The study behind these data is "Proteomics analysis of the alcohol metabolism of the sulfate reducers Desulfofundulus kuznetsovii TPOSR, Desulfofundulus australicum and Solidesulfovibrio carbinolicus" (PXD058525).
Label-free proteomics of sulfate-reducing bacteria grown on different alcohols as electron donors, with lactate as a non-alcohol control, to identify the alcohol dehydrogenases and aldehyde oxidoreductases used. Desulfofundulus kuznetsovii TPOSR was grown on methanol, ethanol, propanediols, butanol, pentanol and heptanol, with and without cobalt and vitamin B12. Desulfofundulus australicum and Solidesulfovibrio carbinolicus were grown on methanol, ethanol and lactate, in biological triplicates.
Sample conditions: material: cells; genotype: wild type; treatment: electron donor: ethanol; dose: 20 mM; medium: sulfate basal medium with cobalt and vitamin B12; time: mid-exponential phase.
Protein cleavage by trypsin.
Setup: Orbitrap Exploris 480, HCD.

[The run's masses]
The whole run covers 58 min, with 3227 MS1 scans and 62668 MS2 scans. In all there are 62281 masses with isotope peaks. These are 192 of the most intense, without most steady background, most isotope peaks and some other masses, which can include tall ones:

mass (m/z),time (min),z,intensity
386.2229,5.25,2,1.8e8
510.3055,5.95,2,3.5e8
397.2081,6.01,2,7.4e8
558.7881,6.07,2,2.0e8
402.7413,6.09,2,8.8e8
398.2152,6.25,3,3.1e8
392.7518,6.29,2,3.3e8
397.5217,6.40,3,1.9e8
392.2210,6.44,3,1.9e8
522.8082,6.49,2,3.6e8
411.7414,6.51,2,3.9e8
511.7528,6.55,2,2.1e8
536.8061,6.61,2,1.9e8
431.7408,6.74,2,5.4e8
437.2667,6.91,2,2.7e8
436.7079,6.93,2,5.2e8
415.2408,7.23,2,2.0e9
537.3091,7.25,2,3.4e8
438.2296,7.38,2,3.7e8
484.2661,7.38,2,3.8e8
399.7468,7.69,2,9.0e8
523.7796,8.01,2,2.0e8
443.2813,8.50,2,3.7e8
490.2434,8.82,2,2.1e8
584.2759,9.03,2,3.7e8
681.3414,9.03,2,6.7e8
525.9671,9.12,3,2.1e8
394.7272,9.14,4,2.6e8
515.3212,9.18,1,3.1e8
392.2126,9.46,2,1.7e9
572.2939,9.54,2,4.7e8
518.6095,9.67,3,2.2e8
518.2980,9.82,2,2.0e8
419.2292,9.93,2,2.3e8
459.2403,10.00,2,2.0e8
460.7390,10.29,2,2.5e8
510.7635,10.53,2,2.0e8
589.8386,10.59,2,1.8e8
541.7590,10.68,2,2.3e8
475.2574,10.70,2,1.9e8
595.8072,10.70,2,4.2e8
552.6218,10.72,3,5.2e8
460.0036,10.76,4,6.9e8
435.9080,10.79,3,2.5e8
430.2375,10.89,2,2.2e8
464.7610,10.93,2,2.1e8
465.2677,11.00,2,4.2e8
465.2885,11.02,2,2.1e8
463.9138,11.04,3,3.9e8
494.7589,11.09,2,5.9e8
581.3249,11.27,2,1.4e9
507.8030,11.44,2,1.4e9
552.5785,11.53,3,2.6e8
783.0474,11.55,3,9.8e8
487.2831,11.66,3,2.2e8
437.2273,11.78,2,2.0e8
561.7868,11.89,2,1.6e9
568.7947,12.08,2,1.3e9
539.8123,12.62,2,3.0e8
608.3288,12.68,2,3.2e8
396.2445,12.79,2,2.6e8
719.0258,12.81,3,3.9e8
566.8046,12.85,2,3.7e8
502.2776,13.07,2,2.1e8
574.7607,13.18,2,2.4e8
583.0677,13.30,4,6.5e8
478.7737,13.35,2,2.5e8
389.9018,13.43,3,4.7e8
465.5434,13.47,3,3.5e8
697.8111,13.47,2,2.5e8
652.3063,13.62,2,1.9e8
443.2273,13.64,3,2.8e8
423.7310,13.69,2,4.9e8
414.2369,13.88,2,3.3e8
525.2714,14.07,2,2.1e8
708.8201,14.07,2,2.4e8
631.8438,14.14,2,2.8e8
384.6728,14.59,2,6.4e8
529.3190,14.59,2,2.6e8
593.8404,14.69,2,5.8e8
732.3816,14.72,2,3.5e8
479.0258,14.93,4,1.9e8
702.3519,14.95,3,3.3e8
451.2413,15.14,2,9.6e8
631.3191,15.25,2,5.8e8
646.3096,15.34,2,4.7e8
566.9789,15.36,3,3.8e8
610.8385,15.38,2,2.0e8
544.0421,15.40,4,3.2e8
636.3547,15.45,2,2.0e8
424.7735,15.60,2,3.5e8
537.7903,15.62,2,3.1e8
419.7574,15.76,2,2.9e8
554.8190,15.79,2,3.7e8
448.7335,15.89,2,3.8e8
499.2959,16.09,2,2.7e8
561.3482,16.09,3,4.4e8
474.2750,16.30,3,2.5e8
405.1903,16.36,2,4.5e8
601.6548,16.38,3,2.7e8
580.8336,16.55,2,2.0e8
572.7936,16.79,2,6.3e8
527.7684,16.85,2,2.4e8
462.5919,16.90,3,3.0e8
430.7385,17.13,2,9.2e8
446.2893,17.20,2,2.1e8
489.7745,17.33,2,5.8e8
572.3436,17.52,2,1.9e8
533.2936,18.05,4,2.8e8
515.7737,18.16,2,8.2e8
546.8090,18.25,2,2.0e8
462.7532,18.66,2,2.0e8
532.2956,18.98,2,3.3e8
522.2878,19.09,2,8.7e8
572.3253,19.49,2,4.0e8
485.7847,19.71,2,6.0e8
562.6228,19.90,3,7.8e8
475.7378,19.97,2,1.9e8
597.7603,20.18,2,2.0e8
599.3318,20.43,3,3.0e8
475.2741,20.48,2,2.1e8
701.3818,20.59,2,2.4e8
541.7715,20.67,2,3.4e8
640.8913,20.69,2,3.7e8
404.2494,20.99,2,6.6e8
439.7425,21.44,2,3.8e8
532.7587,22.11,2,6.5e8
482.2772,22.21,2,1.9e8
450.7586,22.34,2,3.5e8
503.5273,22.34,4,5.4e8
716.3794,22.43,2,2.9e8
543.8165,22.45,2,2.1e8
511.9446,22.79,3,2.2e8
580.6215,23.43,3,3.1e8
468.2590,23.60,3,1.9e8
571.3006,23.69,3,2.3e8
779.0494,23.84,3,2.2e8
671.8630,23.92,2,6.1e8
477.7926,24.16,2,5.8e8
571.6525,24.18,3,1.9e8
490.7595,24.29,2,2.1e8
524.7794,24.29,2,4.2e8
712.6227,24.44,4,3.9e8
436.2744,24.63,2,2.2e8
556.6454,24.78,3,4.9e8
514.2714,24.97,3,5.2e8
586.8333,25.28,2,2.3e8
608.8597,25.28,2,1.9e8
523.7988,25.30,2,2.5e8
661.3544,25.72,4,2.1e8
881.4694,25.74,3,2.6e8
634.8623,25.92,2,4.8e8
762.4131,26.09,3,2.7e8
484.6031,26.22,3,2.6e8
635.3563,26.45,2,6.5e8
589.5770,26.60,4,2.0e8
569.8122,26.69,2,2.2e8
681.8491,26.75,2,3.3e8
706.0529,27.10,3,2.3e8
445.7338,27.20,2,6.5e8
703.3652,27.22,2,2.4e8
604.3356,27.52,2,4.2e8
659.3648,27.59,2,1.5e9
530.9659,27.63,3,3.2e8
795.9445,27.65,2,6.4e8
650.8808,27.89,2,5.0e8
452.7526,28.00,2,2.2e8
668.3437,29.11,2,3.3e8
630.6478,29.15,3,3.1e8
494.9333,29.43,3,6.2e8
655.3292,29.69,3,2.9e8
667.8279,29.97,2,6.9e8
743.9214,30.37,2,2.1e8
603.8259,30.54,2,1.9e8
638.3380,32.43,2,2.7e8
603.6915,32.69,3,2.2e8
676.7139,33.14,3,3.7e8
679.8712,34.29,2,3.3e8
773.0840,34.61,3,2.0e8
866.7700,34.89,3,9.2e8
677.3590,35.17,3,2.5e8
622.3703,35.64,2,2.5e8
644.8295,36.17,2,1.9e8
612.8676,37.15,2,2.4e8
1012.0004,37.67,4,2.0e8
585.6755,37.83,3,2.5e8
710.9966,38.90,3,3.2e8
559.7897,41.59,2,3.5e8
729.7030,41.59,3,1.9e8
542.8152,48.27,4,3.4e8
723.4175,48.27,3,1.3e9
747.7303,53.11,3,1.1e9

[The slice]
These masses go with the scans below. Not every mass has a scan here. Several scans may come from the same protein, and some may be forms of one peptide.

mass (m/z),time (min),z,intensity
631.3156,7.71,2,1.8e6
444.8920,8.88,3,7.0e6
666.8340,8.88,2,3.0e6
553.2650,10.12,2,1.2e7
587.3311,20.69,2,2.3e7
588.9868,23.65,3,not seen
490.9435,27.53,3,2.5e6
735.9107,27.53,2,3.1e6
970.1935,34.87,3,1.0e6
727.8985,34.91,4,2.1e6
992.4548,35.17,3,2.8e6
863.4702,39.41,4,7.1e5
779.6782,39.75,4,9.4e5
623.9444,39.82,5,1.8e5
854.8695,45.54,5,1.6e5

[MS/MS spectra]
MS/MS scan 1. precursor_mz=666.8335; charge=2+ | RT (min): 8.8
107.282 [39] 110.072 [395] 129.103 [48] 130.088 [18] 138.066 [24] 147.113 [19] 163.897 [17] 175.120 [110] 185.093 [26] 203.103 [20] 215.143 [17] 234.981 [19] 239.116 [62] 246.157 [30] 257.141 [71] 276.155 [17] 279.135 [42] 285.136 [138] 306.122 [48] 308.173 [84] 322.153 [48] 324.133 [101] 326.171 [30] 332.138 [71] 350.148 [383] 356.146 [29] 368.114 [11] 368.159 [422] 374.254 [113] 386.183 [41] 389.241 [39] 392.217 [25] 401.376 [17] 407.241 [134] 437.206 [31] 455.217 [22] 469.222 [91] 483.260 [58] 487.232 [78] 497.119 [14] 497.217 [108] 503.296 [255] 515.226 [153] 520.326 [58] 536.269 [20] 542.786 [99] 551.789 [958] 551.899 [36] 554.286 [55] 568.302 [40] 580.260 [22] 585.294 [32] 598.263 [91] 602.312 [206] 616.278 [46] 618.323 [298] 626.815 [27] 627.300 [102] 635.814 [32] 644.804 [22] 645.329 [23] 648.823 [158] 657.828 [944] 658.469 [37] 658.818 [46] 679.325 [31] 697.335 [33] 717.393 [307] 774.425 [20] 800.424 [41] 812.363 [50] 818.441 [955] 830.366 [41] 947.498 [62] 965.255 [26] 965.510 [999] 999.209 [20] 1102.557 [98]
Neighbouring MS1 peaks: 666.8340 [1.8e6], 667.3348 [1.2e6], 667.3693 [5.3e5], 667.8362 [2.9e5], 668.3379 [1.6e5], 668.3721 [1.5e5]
Best match: ETHFTVDEKAR (0.99)
From: Protein translocase subunit SecA (secA, A0A4P6HRF0, Solidesulfovibrio carbinolicus)
Peak assignments:
175.120	y1
246.157	y2
374.254	y3
503.296	y4
618.323	y5
717.393	y6
818.441	y7
965.510	y8
483.260	y8++
551.789	y9++
602.312	y10++
368.159	b3
515.226	b4
616.278	b5
830.366	b7
800.424	y7-H2O
947.498	y8-H2O
542.786	y9-H2O++
350.148	b3-H2O
497.217	b4-H2O
598.263	b5-H2O
697.335	b6-H2O
812.363	b7-H2O
203.103	a2
487.232	a4
657.828	precursor-H2O++
239.116	int TH
257.141	int HF-CO
285.136	int HF
386.183	int THF
110.072	imm. H

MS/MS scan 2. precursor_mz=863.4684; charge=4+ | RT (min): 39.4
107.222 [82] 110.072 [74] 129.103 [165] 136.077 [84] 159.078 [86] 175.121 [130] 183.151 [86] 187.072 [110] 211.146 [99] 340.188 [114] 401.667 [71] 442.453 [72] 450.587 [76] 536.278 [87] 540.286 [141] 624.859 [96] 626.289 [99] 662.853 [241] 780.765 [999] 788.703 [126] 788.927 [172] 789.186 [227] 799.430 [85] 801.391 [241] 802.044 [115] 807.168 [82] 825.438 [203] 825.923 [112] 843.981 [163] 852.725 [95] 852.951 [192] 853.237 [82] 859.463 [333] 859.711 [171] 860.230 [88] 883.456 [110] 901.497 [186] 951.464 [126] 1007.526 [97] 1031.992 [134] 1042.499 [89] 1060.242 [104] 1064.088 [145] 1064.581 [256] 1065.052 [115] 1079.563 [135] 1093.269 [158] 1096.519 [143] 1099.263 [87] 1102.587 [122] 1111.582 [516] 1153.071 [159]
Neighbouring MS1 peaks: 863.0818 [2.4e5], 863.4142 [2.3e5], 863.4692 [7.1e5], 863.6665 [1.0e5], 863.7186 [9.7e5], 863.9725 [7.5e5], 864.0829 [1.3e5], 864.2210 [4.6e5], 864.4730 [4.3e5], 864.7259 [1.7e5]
Best match: VAELRQEVADGRPLDDVLPETFAIVREASVR (0.60)
From: Protein translocase subunit SecA (secA, A0A4P6HRF0, Solidesulfovibrio carbinolicus), if the peptide is right
Peak assignments:
175.121	y1
624.859	y11++
843.981	y15++
901.497	y16++
1064.088	y19++
780.765	y21+++
1111.582	b10
662.853	b12++
825.438	b15++
340.188	int LPE
1064.581	y19++ iso1

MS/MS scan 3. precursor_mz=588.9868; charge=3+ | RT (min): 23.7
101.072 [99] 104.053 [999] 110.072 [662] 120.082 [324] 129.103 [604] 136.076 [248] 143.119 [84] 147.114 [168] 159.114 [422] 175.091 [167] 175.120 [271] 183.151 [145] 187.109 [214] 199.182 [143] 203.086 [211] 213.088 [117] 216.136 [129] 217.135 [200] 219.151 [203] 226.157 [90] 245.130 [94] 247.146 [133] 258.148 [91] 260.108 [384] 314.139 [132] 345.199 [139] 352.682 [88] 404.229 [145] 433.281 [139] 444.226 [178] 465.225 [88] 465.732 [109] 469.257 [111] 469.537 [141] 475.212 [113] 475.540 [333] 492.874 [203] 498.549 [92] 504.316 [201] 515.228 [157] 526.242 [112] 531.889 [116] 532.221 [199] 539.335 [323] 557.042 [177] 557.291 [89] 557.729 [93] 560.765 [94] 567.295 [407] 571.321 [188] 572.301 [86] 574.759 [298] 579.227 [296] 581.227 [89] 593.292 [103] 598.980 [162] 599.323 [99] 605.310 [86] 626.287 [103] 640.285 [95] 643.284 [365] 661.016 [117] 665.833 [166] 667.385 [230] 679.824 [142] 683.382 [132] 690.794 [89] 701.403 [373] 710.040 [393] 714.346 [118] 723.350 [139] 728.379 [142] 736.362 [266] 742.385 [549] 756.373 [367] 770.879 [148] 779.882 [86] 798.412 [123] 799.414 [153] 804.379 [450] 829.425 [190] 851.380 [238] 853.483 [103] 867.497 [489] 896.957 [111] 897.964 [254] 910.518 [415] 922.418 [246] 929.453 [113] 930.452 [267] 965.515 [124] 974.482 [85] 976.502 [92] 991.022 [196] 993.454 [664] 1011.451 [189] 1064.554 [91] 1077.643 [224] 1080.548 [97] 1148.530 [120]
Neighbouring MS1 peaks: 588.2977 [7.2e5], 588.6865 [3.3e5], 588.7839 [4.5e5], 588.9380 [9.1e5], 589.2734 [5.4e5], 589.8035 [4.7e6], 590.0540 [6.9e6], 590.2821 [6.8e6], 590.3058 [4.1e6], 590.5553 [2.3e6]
Best match: HYDVQLVGGITLHQGK (0.90)
From: Protein translocase subunit SecA (secA, A0A4P6HRF0, Solidesulfovibrio carbinolicus)
Peak assignments:
147.114	y1
469.257	y4
683.382	y6
853.483	y8
910.518	y9
515.228	b4
643.284	b5
756.373	b6
129.103	y1-H2O
187.109	y2-NH3
1064.554	b10-H2O
728.379	a6
101.072	imm. Q
110.072	imm. H
136.076	imm. Y
Likely also present: MPFSVHDNVDHPISLYAASKK [z=4] - y4 433.281, y5 504.316, y6 667.385, y8 867.497, y10 1077.643

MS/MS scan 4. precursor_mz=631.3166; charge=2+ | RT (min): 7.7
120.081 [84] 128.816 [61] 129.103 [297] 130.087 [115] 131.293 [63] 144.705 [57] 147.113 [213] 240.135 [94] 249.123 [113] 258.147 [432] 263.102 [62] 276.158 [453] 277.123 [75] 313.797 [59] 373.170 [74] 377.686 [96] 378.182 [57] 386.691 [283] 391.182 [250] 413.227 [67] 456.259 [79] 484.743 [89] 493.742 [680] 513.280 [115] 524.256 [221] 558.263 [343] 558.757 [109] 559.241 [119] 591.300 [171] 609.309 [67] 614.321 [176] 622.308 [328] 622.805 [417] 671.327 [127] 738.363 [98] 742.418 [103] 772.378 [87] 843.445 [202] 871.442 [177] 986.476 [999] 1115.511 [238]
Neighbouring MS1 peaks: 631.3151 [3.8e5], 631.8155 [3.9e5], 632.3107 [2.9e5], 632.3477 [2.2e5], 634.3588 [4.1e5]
Best match: RETHFTVDEK (0.99)
From: Protein translocase subunit SecA (secA, A0A4P6HRF0, Solidesulfovibrio carbinolicus)
Peak assignments:
147.113	y1
276.158	y2
391.182	y3
591.300	y5
738.363	y6
524.256	b4
671.327	b5
772.378	b6
386.691	b6++
871.442	b7
986.476	b8
493.742	b8++
1115.511	b9
558.263	b9++
129.103	y1-H2O
130.087	y1-NH3
258.147	y2-H2O
373.170	y3-H2O
377.686	b6-H2O++
378.182	b6-NH3++
843.445	a7
622.308	precursor-H2O++
622.805	precursor-NH3++
249.123	int FT
120.081	imm. F

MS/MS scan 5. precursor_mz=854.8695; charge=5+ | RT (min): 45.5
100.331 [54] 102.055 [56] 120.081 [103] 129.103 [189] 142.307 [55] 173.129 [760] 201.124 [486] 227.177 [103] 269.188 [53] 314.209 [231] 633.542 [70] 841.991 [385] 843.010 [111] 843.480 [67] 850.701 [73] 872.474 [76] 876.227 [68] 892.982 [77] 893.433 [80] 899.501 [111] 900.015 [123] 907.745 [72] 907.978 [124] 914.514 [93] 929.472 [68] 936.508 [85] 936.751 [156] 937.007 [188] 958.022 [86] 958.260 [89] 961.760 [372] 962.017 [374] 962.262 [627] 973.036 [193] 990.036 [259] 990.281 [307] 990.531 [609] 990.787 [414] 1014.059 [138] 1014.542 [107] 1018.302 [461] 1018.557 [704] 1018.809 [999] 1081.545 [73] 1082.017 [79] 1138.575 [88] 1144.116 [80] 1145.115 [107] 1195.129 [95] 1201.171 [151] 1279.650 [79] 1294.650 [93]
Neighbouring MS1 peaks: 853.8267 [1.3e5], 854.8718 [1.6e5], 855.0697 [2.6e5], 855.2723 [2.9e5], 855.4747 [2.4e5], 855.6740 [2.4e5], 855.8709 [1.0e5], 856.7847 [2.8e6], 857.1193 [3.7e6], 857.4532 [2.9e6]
Best match: TVLLTDEGVARMEDVLKIDNLFDPANITLQHHVLQALK (0.60)
From: Protein translocase subunit SecA (secA, A0A4P6HRF0, Solidesulfovibrio carbinolicus), if the peptide is right
Peak assignments:
841.991	y15++
899.501	y16++
973.036	y17++
1144.116	y20++
843.480	y22+++
201.124	b2
314.209	b3
1294.650	b23++
129.103	y1-H2O
173.129	a2
102.055	imm. E
120.081	imm. F

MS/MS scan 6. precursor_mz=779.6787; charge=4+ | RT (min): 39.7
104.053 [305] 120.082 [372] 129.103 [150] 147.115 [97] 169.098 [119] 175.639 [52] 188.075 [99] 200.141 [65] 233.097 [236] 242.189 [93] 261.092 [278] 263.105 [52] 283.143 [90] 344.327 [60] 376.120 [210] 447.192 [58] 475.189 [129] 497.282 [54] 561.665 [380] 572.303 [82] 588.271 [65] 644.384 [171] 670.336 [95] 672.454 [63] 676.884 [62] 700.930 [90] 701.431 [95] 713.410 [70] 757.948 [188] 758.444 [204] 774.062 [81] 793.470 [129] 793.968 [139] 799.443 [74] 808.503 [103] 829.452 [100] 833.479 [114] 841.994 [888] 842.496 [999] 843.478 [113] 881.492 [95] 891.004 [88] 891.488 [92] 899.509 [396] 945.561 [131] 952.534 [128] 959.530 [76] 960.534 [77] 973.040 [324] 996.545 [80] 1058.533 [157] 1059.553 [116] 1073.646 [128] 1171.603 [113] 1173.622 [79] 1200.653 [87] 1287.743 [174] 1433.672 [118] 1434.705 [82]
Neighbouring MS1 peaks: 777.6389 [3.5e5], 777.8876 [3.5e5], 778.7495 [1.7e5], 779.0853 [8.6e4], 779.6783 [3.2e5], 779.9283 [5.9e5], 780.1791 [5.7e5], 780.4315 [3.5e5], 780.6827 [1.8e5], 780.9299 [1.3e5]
Best match: MEDVLKIDNLFDPANITLQHHVLQALK (0.99)
From: Protein translocase subunit SecA (secA, A0A4P6HRF0, Solidesulfovibrio carbinolicus)
Peak assignments:
147.115	y1
808.503	y7
945.561	y8
1073.646	y9
1287.743	y11
644.384	y11++
700.930	y12++
757.948	y13++
793.470	y14++
841.994	y15++
561.665	y15+++
899.509	y16++
973.040	y17++
1200.653	y21++
843.478	y22+++
952.534	y25+++
261.092	b2
376.120	b3
475.189	b4
588.271	b5
829.452	b7
1058.533	b9
1171.603	b10
129.103	y1-H2O
242.189	y2-H2O
833.479	y15-NH3++
891.004	y16-NH3++
233.097	a2
447.192	a4
169.098	int PA
263.105	int FD
283.143	int PAN
104.053	imm. M
120.082	imm. F
701.431	y12++ iso1
758.444	y13++ iso1
793.968	y14++ iso1
842.496	y15++ iso1

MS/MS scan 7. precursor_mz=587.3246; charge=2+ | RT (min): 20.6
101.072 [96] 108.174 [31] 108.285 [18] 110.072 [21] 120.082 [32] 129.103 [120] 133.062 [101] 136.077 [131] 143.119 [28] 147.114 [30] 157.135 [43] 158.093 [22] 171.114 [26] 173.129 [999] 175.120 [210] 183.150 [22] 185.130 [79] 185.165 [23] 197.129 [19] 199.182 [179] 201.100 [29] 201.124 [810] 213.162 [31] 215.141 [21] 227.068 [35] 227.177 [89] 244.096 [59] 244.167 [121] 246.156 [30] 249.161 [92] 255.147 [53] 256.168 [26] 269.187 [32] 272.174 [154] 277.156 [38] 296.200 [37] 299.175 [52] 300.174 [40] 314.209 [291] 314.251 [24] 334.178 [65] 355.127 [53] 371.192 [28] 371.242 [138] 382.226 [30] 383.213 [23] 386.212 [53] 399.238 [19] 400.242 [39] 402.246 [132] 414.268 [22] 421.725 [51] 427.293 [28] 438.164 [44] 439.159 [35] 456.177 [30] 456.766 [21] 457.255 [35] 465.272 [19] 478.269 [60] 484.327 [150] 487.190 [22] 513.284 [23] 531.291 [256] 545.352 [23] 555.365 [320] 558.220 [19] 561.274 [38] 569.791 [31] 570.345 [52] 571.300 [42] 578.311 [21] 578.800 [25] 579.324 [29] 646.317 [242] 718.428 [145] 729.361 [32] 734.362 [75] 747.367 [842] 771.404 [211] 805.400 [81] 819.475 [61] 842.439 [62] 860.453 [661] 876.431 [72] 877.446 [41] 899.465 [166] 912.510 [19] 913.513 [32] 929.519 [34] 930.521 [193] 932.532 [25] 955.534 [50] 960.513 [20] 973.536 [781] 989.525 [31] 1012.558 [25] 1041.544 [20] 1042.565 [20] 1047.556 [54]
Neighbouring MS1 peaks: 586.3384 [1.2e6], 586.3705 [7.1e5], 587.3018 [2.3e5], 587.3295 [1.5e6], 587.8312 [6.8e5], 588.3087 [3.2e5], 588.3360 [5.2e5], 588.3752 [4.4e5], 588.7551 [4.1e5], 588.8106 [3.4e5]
Best match: TVLLTDEGVAR (0.90)
From: Protein translocase subunit SecA (secA, A0A4P6HRF0, Solidesulfovibrio carbinolicus)
Peak assignments:
175.120	y1
246.156	y2
402.246	y4
531.291	y5
646.317	y6
747.367	y7
860.453	y8
973.536	y9
201.124	b2
314.209	b3
427.293	b4
158.093	y1-NH3
513.284	y5-H2O
729.361	y7-H2O
842.439	y8-H2O
421.725	y8-H2O++
478.269	y9-H2O++
296.200	b3-H2O
173.129	a2
143.119	int VA-CO
171.114	int VA
185.165	int VL-CO
197.129	int LT-H2O
199.182	int LL-CO
213.162	int VL
215.141	int LT
227.177	int LL

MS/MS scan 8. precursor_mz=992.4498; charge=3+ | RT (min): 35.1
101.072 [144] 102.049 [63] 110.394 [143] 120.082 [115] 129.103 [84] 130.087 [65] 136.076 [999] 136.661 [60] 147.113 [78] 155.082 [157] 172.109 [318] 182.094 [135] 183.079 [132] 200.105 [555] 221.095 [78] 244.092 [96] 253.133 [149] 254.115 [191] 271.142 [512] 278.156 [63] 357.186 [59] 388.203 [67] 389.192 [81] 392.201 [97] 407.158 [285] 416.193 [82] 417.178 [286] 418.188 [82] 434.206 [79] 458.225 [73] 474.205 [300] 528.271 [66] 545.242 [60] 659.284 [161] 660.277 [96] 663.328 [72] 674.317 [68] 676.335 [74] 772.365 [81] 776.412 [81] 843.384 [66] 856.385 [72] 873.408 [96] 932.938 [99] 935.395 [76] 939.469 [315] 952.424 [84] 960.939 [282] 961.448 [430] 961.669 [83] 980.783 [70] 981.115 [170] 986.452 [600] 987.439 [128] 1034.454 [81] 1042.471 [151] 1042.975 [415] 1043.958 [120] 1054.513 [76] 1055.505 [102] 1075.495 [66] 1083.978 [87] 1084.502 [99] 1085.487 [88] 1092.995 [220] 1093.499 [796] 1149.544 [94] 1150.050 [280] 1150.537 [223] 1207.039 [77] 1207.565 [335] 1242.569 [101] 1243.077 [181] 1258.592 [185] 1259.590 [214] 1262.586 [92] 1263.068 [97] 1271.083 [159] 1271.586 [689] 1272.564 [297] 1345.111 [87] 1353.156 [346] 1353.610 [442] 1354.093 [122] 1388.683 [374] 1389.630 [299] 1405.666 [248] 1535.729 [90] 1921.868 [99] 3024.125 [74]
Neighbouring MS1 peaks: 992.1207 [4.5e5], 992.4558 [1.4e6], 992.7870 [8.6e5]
Best match: QAAYGADITYGTNNEFGFDYLRDNMK as its M+1 isotope (0.90)
From: Protein translocase subunit SecA (secA, A0A4P6HRF0, Solidesulfovibrio carbinolicus)
Peak assignments:
147.113	y1
278.156	y2
392.201	y3
254.115	y4++
663.328	y5
776.412	y6
939.469	y7
1054.513	y8
1258.592	y10
1405.666	y11
960.939	y16++
1042.471	y17++
1092.995	y18++
1149.544	y19++
1207.039	y20++
1242.569	y21++
1271.083	y22++
200.105	b2
271.142	b3
434.206	b4
129.103	y1-H2O
130.087	y1-NH3
952.424	y16-NH3++
1083.978	y18-H2O++
1262.586	y22-NH3++
182.094	b2-H2O
183.079	b2-NH3
253.133	b3-H2O
416.193	b4-H2O
417.178	b4-NH3
474.205	b5-NH3
545.242	b6-NH3
659.284	b7-H2O
660.277	b7-NH3
772.365	b8-H2O
873.408	b9-H2O
1093.499	b11-H2O
101.072	a1
172.109	a2
986.452	precursor-NH3+++
221.095	int YG
407.158	int YGAD
120.082	imm. F
136.076	imm. Y
961.448	y16++ iso1
1042.975	y17++ iso1
1150.050	y19++ iso1
1243.077	y21++ iso1
1259.590	y10 iso1
1271.586	y22++ iso1

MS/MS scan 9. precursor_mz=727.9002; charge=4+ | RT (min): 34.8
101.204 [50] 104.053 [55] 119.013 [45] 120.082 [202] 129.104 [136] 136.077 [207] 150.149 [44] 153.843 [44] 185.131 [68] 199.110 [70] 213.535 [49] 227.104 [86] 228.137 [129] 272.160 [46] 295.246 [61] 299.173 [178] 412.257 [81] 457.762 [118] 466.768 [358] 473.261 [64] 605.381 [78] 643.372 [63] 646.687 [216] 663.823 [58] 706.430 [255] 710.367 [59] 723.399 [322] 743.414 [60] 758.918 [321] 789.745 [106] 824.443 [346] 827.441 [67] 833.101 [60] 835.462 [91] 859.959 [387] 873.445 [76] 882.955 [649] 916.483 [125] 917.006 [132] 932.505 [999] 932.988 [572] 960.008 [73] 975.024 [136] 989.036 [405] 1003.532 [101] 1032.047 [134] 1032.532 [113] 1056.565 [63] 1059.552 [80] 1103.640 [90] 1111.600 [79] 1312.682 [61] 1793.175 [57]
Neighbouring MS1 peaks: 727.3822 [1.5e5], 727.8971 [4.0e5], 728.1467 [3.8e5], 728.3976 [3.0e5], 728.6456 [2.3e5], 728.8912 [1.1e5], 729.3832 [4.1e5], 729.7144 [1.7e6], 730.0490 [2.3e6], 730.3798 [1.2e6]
Best match: VAELRQEVADGRPLDDVLPETFAIVR (0.60)
From: Protein translocase subunit SecA (secA, A0A4P6HRF0, Solidesulfovibrio carbinolicus), if the peptide is right
Peak assignments:
605.381	y5
706.430	y6
466.768	y8++
882.955	b16++
989.036	b18++
457.762	y8-H2O++
758.918	b14-H2O++
272.160	a3
723.399	precursor-H2O++++
185.131	int AI
199.110	int PE-CO
227.104	int PE
120.082	imm. F

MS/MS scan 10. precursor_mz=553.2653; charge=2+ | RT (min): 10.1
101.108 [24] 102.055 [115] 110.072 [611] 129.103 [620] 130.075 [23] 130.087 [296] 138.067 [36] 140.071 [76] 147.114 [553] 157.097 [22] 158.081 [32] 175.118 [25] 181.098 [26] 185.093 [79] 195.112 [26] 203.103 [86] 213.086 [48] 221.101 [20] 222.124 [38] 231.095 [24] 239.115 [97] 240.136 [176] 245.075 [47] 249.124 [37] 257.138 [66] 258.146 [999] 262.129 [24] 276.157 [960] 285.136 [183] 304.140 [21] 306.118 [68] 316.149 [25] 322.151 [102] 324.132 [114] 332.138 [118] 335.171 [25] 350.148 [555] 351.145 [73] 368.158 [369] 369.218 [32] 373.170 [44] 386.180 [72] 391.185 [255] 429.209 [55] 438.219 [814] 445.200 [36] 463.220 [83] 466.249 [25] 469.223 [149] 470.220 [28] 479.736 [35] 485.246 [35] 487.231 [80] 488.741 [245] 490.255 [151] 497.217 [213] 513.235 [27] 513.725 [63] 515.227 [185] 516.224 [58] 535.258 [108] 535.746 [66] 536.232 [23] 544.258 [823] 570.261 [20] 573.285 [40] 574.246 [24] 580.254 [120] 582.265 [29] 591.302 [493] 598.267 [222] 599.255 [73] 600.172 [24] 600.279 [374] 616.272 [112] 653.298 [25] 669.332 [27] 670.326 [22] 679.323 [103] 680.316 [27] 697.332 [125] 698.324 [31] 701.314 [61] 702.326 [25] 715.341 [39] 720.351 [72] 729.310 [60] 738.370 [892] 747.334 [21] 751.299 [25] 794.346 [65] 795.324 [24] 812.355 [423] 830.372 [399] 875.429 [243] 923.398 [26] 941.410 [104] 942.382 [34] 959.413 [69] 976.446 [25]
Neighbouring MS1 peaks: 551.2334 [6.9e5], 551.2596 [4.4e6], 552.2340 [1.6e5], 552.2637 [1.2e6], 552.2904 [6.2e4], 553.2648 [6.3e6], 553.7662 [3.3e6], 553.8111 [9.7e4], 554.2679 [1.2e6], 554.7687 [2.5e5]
Compared with scan 4, the neutral mass is about 156.10 Da lighter. The peaks in common include that scan's y1, y2, y3, y5 and y6. Shifted by that mass: scan 4's b4 to 368.158 (b3 here), b5 to 515.227 (b4 here), b6 to 616.272 (b5 here), b7 to 715.341 (b6 here), b8 to 830.372 (b7 here).
Best match: ETHFTVDEK (0.99)
From: Protein translocase subunit SecA (secA, A0A4P6HRF0, Solidesulfovibrio carbinolicus)
Peak assignments:
147.114	y1
276.157	y2
391.185	y3
490.255	y4
591.302	y5
738.370	y6
875.429	y7
438.219	y7++
488.741	y8++
368.158	b3
515.227	b4
616.272	b5
715.341	b6
830.372	b7
959.413	b8
129.103	y1-H2O
130.087	y1-NH3
258.146	y2-H2O
373.170	y3-H2O
573.285	y5-H2O
429.209	y7-H2O++
479.736	y8-H2O++
213.086	b2-H2O
350.148	b3-H2O
497.217	b4-H2O
598.267	b5-H2O
697.332	b6-H2O
812.355	b7-H2O
941.410	b8-H2O
102.055	a1
203.103	a2
487.231	a4
544.258	precursor-H2O++
239.115	int TH
249.124	int FT
285.136	int HF
316.149	int TVD
463.220	int FTVD
101.108	imm. K
110.072	imm. H

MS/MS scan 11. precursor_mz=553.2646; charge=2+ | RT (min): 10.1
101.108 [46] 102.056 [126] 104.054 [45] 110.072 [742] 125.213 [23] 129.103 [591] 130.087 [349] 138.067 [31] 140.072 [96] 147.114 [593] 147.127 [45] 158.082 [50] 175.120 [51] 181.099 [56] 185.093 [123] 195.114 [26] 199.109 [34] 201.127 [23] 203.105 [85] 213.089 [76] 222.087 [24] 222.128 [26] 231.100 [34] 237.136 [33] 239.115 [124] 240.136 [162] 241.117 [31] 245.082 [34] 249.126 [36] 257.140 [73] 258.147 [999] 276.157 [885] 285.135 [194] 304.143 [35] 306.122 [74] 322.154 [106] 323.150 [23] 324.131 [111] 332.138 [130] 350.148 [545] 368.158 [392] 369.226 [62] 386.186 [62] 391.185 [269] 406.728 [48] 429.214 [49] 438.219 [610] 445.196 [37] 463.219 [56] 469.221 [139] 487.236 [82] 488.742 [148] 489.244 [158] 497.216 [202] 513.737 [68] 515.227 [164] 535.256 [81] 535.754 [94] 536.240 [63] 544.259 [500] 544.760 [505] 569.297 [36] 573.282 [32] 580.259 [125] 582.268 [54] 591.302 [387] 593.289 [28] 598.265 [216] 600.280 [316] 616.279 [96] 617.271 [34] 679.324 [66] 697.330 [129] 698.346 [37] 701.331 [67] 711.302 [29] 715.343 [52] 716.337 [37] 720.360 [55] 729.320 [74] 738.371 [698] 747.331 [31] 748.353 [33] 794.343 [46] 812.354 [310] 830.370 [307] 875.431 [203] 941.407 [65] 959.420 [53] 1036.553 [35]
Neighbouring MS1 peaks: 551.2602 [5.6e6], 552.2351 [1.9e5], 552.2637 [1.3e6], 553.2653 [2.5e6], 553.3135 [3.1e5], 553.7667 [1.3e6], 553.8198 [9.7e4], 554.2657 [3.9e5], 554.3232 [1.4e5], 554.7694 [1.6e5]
Same precursor as scan 10 and at about the same time. The peaks in common include scan 10's y1, y2, y3, y5, y6, y7, y7++ and y8++.
Best match: ETHFTVDEK (0.99)
From: Protein translocase subunit SecA (secA, A0A4P6HRF0, Solidesulfovibrio carbinolicus)
Peak assignments:
147.114	y1
276.157	y2
391.185	y3
591.302	y5
738.371	y6
875.431	y7
438.219	y7++
488.742	y8++
231.100	b2
368.158	b3
515.227	b4
616.279	b5
715.343	b6
830.370	b7
959.420	b8
129.103	y1-H2O
130.087	y1-NH3
258.147	y2-H2O
720.360	y6-H2O
429.214	y7-H2O++
213.089	b2-H2O
350.148	b3-H2O
497.216	b4-H2O
598.265	b5-H2O
697.330	b6-H2O
812.354	b7-H2O
941.407	b8-H2O
102.056	a1
203.105	a2
487.236	a4
544.259	precursor-H2O++
239.115	int TH
249.126	int FT
257.140	int HF-CO
285.135	int HF
386.186	int THF
445.196	int TVDE
463.219	int FTVD
101.108	imm. K
110.072	imm. H
489.244	y8++ iso1
544.760	precursor-H2O++ iso1

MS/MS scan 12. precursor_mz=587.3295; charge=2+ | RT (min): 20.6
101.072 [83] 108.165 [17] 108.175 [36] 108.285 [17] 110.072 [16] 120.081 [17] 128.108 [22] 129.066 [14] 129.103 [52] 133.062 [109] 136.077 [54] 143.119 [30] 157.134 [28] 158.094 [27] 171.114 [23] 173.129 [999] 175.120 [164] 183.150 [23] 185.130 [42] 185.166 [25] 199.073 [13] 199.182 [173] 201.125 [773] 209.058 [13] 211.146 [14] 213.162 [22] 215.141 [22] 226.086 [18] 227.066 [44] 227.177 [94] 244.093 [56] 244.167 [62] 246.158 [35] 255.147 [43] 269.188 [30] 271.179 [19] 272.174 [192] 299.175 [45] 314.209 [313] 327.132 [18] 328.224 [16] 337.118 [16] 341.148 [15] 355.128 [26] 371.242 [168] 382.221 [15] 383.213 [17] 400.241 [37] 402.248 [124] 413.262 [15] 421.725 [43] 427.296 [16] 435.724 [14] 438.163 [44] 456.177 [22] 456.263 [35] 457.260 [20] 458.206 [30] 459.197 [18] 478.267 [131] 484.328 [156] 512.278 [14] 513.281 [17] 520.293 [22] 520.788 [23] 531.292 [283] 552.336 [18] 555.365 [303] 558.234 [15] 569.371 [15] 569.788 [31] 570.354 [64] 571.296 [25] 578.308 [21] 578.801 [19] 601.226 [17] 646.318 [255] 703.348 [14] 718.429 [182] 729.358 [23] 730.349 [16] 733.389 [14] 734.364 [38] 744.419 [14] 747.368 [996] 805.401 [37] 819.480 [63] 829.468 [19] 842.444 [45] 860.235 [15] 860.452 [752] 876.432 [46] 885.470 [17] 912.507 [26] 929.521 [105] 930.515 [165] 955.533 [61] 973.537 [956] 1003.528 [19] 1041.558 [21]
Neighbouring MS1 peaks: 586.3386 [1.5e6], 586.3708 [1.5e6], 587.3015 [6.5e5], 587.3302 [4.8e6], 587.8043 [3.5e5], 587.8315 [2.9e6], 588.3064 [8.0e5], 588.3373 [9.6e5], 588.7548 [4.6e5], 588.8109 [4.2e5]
The same precursor as scan 7 and at about the same time. Recurring here: that scan's y1, y2, y4, y5, y6, y7, y8 and y9.
Best match: TVLLTDEGVAR (0.99)
From: Protein translocase subunit SecA (secA, A0A4P6HRF0, Solidesulfovibrio carbinolicus)
Peak assignments:
175.120	y1
246.158	y2
402.248	y4
531.292	y5
646.318	y6
747.368	y7
860.452	y8
973.537	y9
201.125	b2
314.209	b3
427.296	b4
158.094	y1-NH3
513.281	y5-H2O
729.358	y7-H2O
842.444	y8-H2O
421.725	y8-H2O++
955.533	y9-H2O
478.267	y9-H2O++
173.129	a2
143.119	int VA-CO
171.114	int VA
185.166	int VL-CO
199.182	int LL-CO
213.162	int VL
215.141	int LT
227.177	int LL
328.224	int LLT

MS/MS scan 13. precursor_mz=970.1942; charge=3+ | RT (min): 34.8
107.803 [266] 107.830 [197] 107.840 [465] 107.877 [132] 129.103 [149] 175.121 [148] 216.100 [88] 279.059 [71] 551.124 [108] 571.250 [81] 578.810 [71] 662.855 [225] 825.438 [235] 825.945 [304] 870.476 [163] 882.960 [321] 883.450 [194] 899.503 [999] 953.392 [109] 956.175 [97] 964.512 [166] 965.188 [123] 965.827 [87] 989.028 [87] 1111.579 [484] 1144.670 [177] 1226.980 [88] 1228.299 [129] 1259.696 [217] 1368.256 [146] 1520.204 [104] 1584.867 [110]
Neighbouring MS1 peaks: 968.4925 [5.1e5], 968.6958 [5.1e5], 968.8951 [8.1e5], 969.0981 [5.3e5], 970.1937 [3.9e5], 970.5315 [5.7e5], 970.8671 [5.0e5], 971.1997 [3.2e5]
Best match: VAELRQEVADGRPLDDVLPETFAIVR (0.60)
From: Protein translocase subunit SecA (secA, A0A4P6HRF0, Solidesulfovibrio carbinolicus), if the peptide is right
Peak assignments:
175.121	y1
1144.670	y10
1259.696	y11
1584.867	y14
899.503	y16++
870.476	y23+++
1111.579	b10
662.855	b12++
825.438	b15++
882.960	b16++
989.028	b18++
964.512	precursor-NH3+++
825.945	b15++ iso1

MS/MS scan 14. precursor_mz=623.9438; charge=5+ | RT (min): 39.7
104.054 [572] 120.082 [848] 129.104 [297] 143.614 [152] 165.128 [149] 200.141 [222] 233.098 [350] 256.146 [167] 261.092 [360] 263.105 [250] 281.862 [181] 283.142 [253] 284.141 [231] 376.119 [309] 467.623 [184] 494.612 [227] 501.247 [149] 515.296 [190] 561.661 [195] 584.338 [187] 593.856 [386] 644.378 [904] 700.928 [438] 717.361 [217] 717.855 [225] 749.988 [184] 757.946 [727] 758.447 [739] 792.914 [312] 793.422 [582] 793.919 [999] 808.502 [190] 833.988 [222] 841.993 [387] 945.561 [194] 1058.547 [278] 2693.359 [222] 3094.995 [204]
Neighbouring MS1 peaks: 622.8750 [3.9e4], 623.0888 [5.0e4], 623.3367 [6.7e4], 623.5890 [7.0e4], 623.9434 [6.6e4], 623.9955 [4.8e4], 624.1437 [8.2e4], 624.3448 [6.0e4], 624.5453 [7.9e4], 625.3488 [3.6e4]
Same neutral mass as scan 6, at another charge and at about the same time. The peaks in common include scan 6's b3, y7, y8, y11++, y12++, y13++, y15++ and y15+++.
Best match: MEDVLKIDNLFDPANITLQHHVLQALK (0.90)
From: Protein translocase subunit SecA (secA, A0A4P6HRF0, Solidesulfovibrio carbinolicus)
Peak assignments:
808.502	y7
945.561	y8
593.856	y10++
644.378	y11++
700.928	y12++
467.623	y12+++
757.946	y13++
841.993	y15++
561.661	y15+++
261.092	b2
376.119	b3
717.361	b12++
129.104	y1-H2O
233.098	a2
263.105	int FD
283.142	int PAN
104.054	imm. M
120.082	imm. F
758.447	y13++ iso1

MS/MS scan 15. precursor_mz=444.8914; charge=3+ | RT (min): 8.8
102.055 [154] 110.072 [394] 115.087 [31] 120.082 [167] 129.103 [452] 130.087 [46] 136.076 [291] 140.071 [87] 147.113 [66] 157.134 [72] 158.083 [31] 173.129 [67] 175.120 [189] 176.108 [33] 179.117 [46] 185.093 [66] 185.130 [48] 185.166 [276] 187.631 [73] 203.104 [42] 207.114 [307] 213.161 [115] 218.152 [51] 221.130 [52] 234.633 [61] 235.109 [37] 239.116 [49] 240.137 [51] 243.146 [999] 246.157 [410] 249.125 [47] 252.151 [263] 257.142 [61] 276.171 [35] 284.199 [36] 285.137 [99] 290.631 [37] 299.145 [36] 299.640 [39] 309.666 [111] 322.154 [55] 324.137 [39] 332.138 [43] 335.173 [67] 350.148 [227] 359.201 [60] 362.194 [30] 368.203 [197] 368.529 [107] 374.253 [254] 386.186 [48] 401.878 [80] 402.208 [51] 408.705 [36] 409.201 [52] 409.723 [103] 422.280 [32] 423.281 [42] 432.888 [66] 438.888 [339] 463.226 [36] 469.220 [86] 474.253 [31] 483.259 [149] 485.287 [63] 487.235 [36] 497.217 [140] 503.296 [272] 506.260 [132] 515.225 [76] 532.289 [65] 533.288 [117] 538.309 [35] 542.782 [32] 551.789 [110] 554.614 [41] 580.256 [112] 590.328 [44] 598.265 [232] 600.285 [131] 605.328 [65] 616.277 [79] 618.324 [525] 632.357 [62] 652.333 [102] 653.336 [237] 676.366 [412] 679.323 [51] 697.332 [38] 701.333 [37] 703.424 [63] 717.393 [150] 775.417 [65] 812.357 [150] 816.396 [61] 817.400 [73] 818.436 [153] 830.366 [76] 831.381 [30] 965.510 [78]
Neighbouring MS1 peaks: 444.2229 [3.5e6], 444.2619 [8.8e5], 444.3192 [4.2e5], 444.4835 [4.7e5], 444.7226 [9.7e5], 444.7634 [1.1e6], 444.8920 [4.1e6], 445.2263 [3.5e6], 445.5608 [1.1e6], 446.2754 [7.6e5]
The same neutral mass as scan 1, in a different charge state and at about the same time. The peaks in common include scan 1's y3, y4, y5, y6, y7, y8, y8++ and y9++.
Best match: ETHFTVDEKAR (0.99)
From: Protein translocase subunit SecA (secA, A0A4P6HRF0, Solidesulfovibrio carbinolicus)
Peak assignments:
175.120	y1
246.157	y2
374.253	y3
187.631	y3++
503.296	y4
252.151	y4++
618.324	y5
309.666	y5++
717.393	y6
359.201	y6++
818.436	y7
409.723	y7++
965.510	y8
483.259	y8++
551.789	y9++
401.878	y10+++
515.225	b4
616.277	b5
830.366	b7
179.117	y3-NH3++
485.287	y4-H2O
243.146	y4-H2O++
474.253	y8-H2O++
542.782	y9-H2O++
350.148	b3-H2O
497.217	b4-H2O
598.265	b5-H2O
697.332	b6-H2O
812.357	b7-H2O
102.055	a1
203.104	a2
487.235	a4
438.888	precursor-H2O+++
221.130	int FT-CO
239.116	int TH
249.125	int FT
257.142	int HF-CO
285.137	int HF
386.186	int THF
110.072	imm. H
120.082	imm. F

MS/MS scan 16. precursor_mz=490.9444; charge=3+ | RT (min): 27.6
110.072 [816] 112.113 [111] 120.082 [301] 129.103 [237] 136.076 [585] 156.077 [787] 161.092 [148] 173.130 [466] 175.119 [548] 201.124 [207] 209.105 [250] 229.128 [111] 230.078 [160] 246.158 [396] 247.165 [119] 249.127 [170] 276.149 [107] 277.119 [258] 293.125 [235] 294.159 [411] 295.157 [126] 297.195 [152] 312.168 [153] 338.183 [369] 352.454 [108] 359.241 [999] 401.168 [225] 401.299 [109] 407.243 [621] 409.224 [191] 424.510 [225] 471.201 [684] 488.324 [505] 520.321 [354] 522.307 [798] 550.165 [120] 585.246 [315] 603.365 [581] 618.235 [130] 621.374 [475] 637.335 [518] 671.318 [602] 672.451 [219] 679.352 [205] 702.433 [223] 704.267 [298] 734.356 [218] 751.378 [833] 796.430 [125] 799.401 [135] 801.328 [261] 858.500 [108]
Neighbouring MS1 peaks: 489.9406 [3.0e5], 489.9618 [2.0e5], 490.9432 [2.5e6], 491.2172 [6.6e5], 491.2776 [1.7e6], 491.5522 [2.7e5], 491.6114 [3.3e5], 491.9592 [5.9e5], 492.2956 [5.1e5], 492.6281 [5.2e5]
Best match: GVHLITVNDYLAR (0.99)
From: Protein translocase subunit SecA (secA, A0A4P6HRF0, Solidesulfovibrio carbinolicus)
Peak assignments:
175.119	y1
246.158	y2
359.241	y3
522.307	y4
637.335	y5
751.378	y6
294.159	b3
407.243	b4
520.321	b5
621.374	b6
229.128	y2-NH3
734.356	y6-NH3
276.149	b3-H2O
603.365	b6-H2O
702.433	b7-H2O
129.103	a2
173.130	int TV-CO
201.124	int TV
230.078	int ND
110.072	imm. H
136.076	imm. Y

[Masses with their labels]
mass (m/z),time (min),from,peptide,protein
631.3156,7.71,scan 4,RETHFTVDEK,secA
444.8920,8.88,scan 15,ETHFTVDEKAR,secA
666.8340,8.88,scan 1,ETHFTVDEKAR,secA
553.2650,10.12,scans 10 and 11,ETHFTVDEK,secA
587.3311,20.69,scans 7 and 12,TVLLTDEGVAR,secA
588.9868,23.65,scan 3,HYDVQLVGGITLHQGK,secA
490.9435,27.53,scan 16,GVHLITVNDYLAR,secA
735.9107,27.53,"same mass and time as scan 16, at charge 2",GVHLITVNDYLAR,secA
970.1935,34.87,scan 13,VAELRQEVADGRPLDDVLPETFAIVR (uncertain),"secA, if the peptide is right"
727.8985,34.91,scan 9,VAELRQEVADGRPLDDVLPETFAIVR (uncertain),"secA, if the peptide is right"
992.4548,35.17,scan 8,QAAYGADITYGTNNEFGFDYLRDNMK as its M+1 isotope,secA
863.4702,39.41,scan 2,VAELRQEVADGRPLDDVLPETFAIVREASVR (uncertain),"secA, if the peptide is right"
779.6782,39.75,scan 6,MEDVLKIDNLFDPANITLQHHVLQALK,secA
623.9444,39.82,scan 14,MEDVLKIDNLFDPANITLQHHVLQALK,secA
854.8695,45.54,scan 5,TVLLTDEGVARMEDVLKIDNLFDPANITLQHHVLQALK (uncertain),"secA, if the peptide is right"

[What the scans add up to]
- Scans 1, 3, 4, 6, 7, 8, 10, 11, 12, 14, 15 and 16: 8 peptides of Protein translocase subunit SecA (secA, A0A4P6HRF0, Solidesulfovibrio carbinolicus). These scans cover residues 83-98, 125-137, 167-192 and 248-297 of its 838 residues. Scans 2, 5, 9 and 13 may belong here too.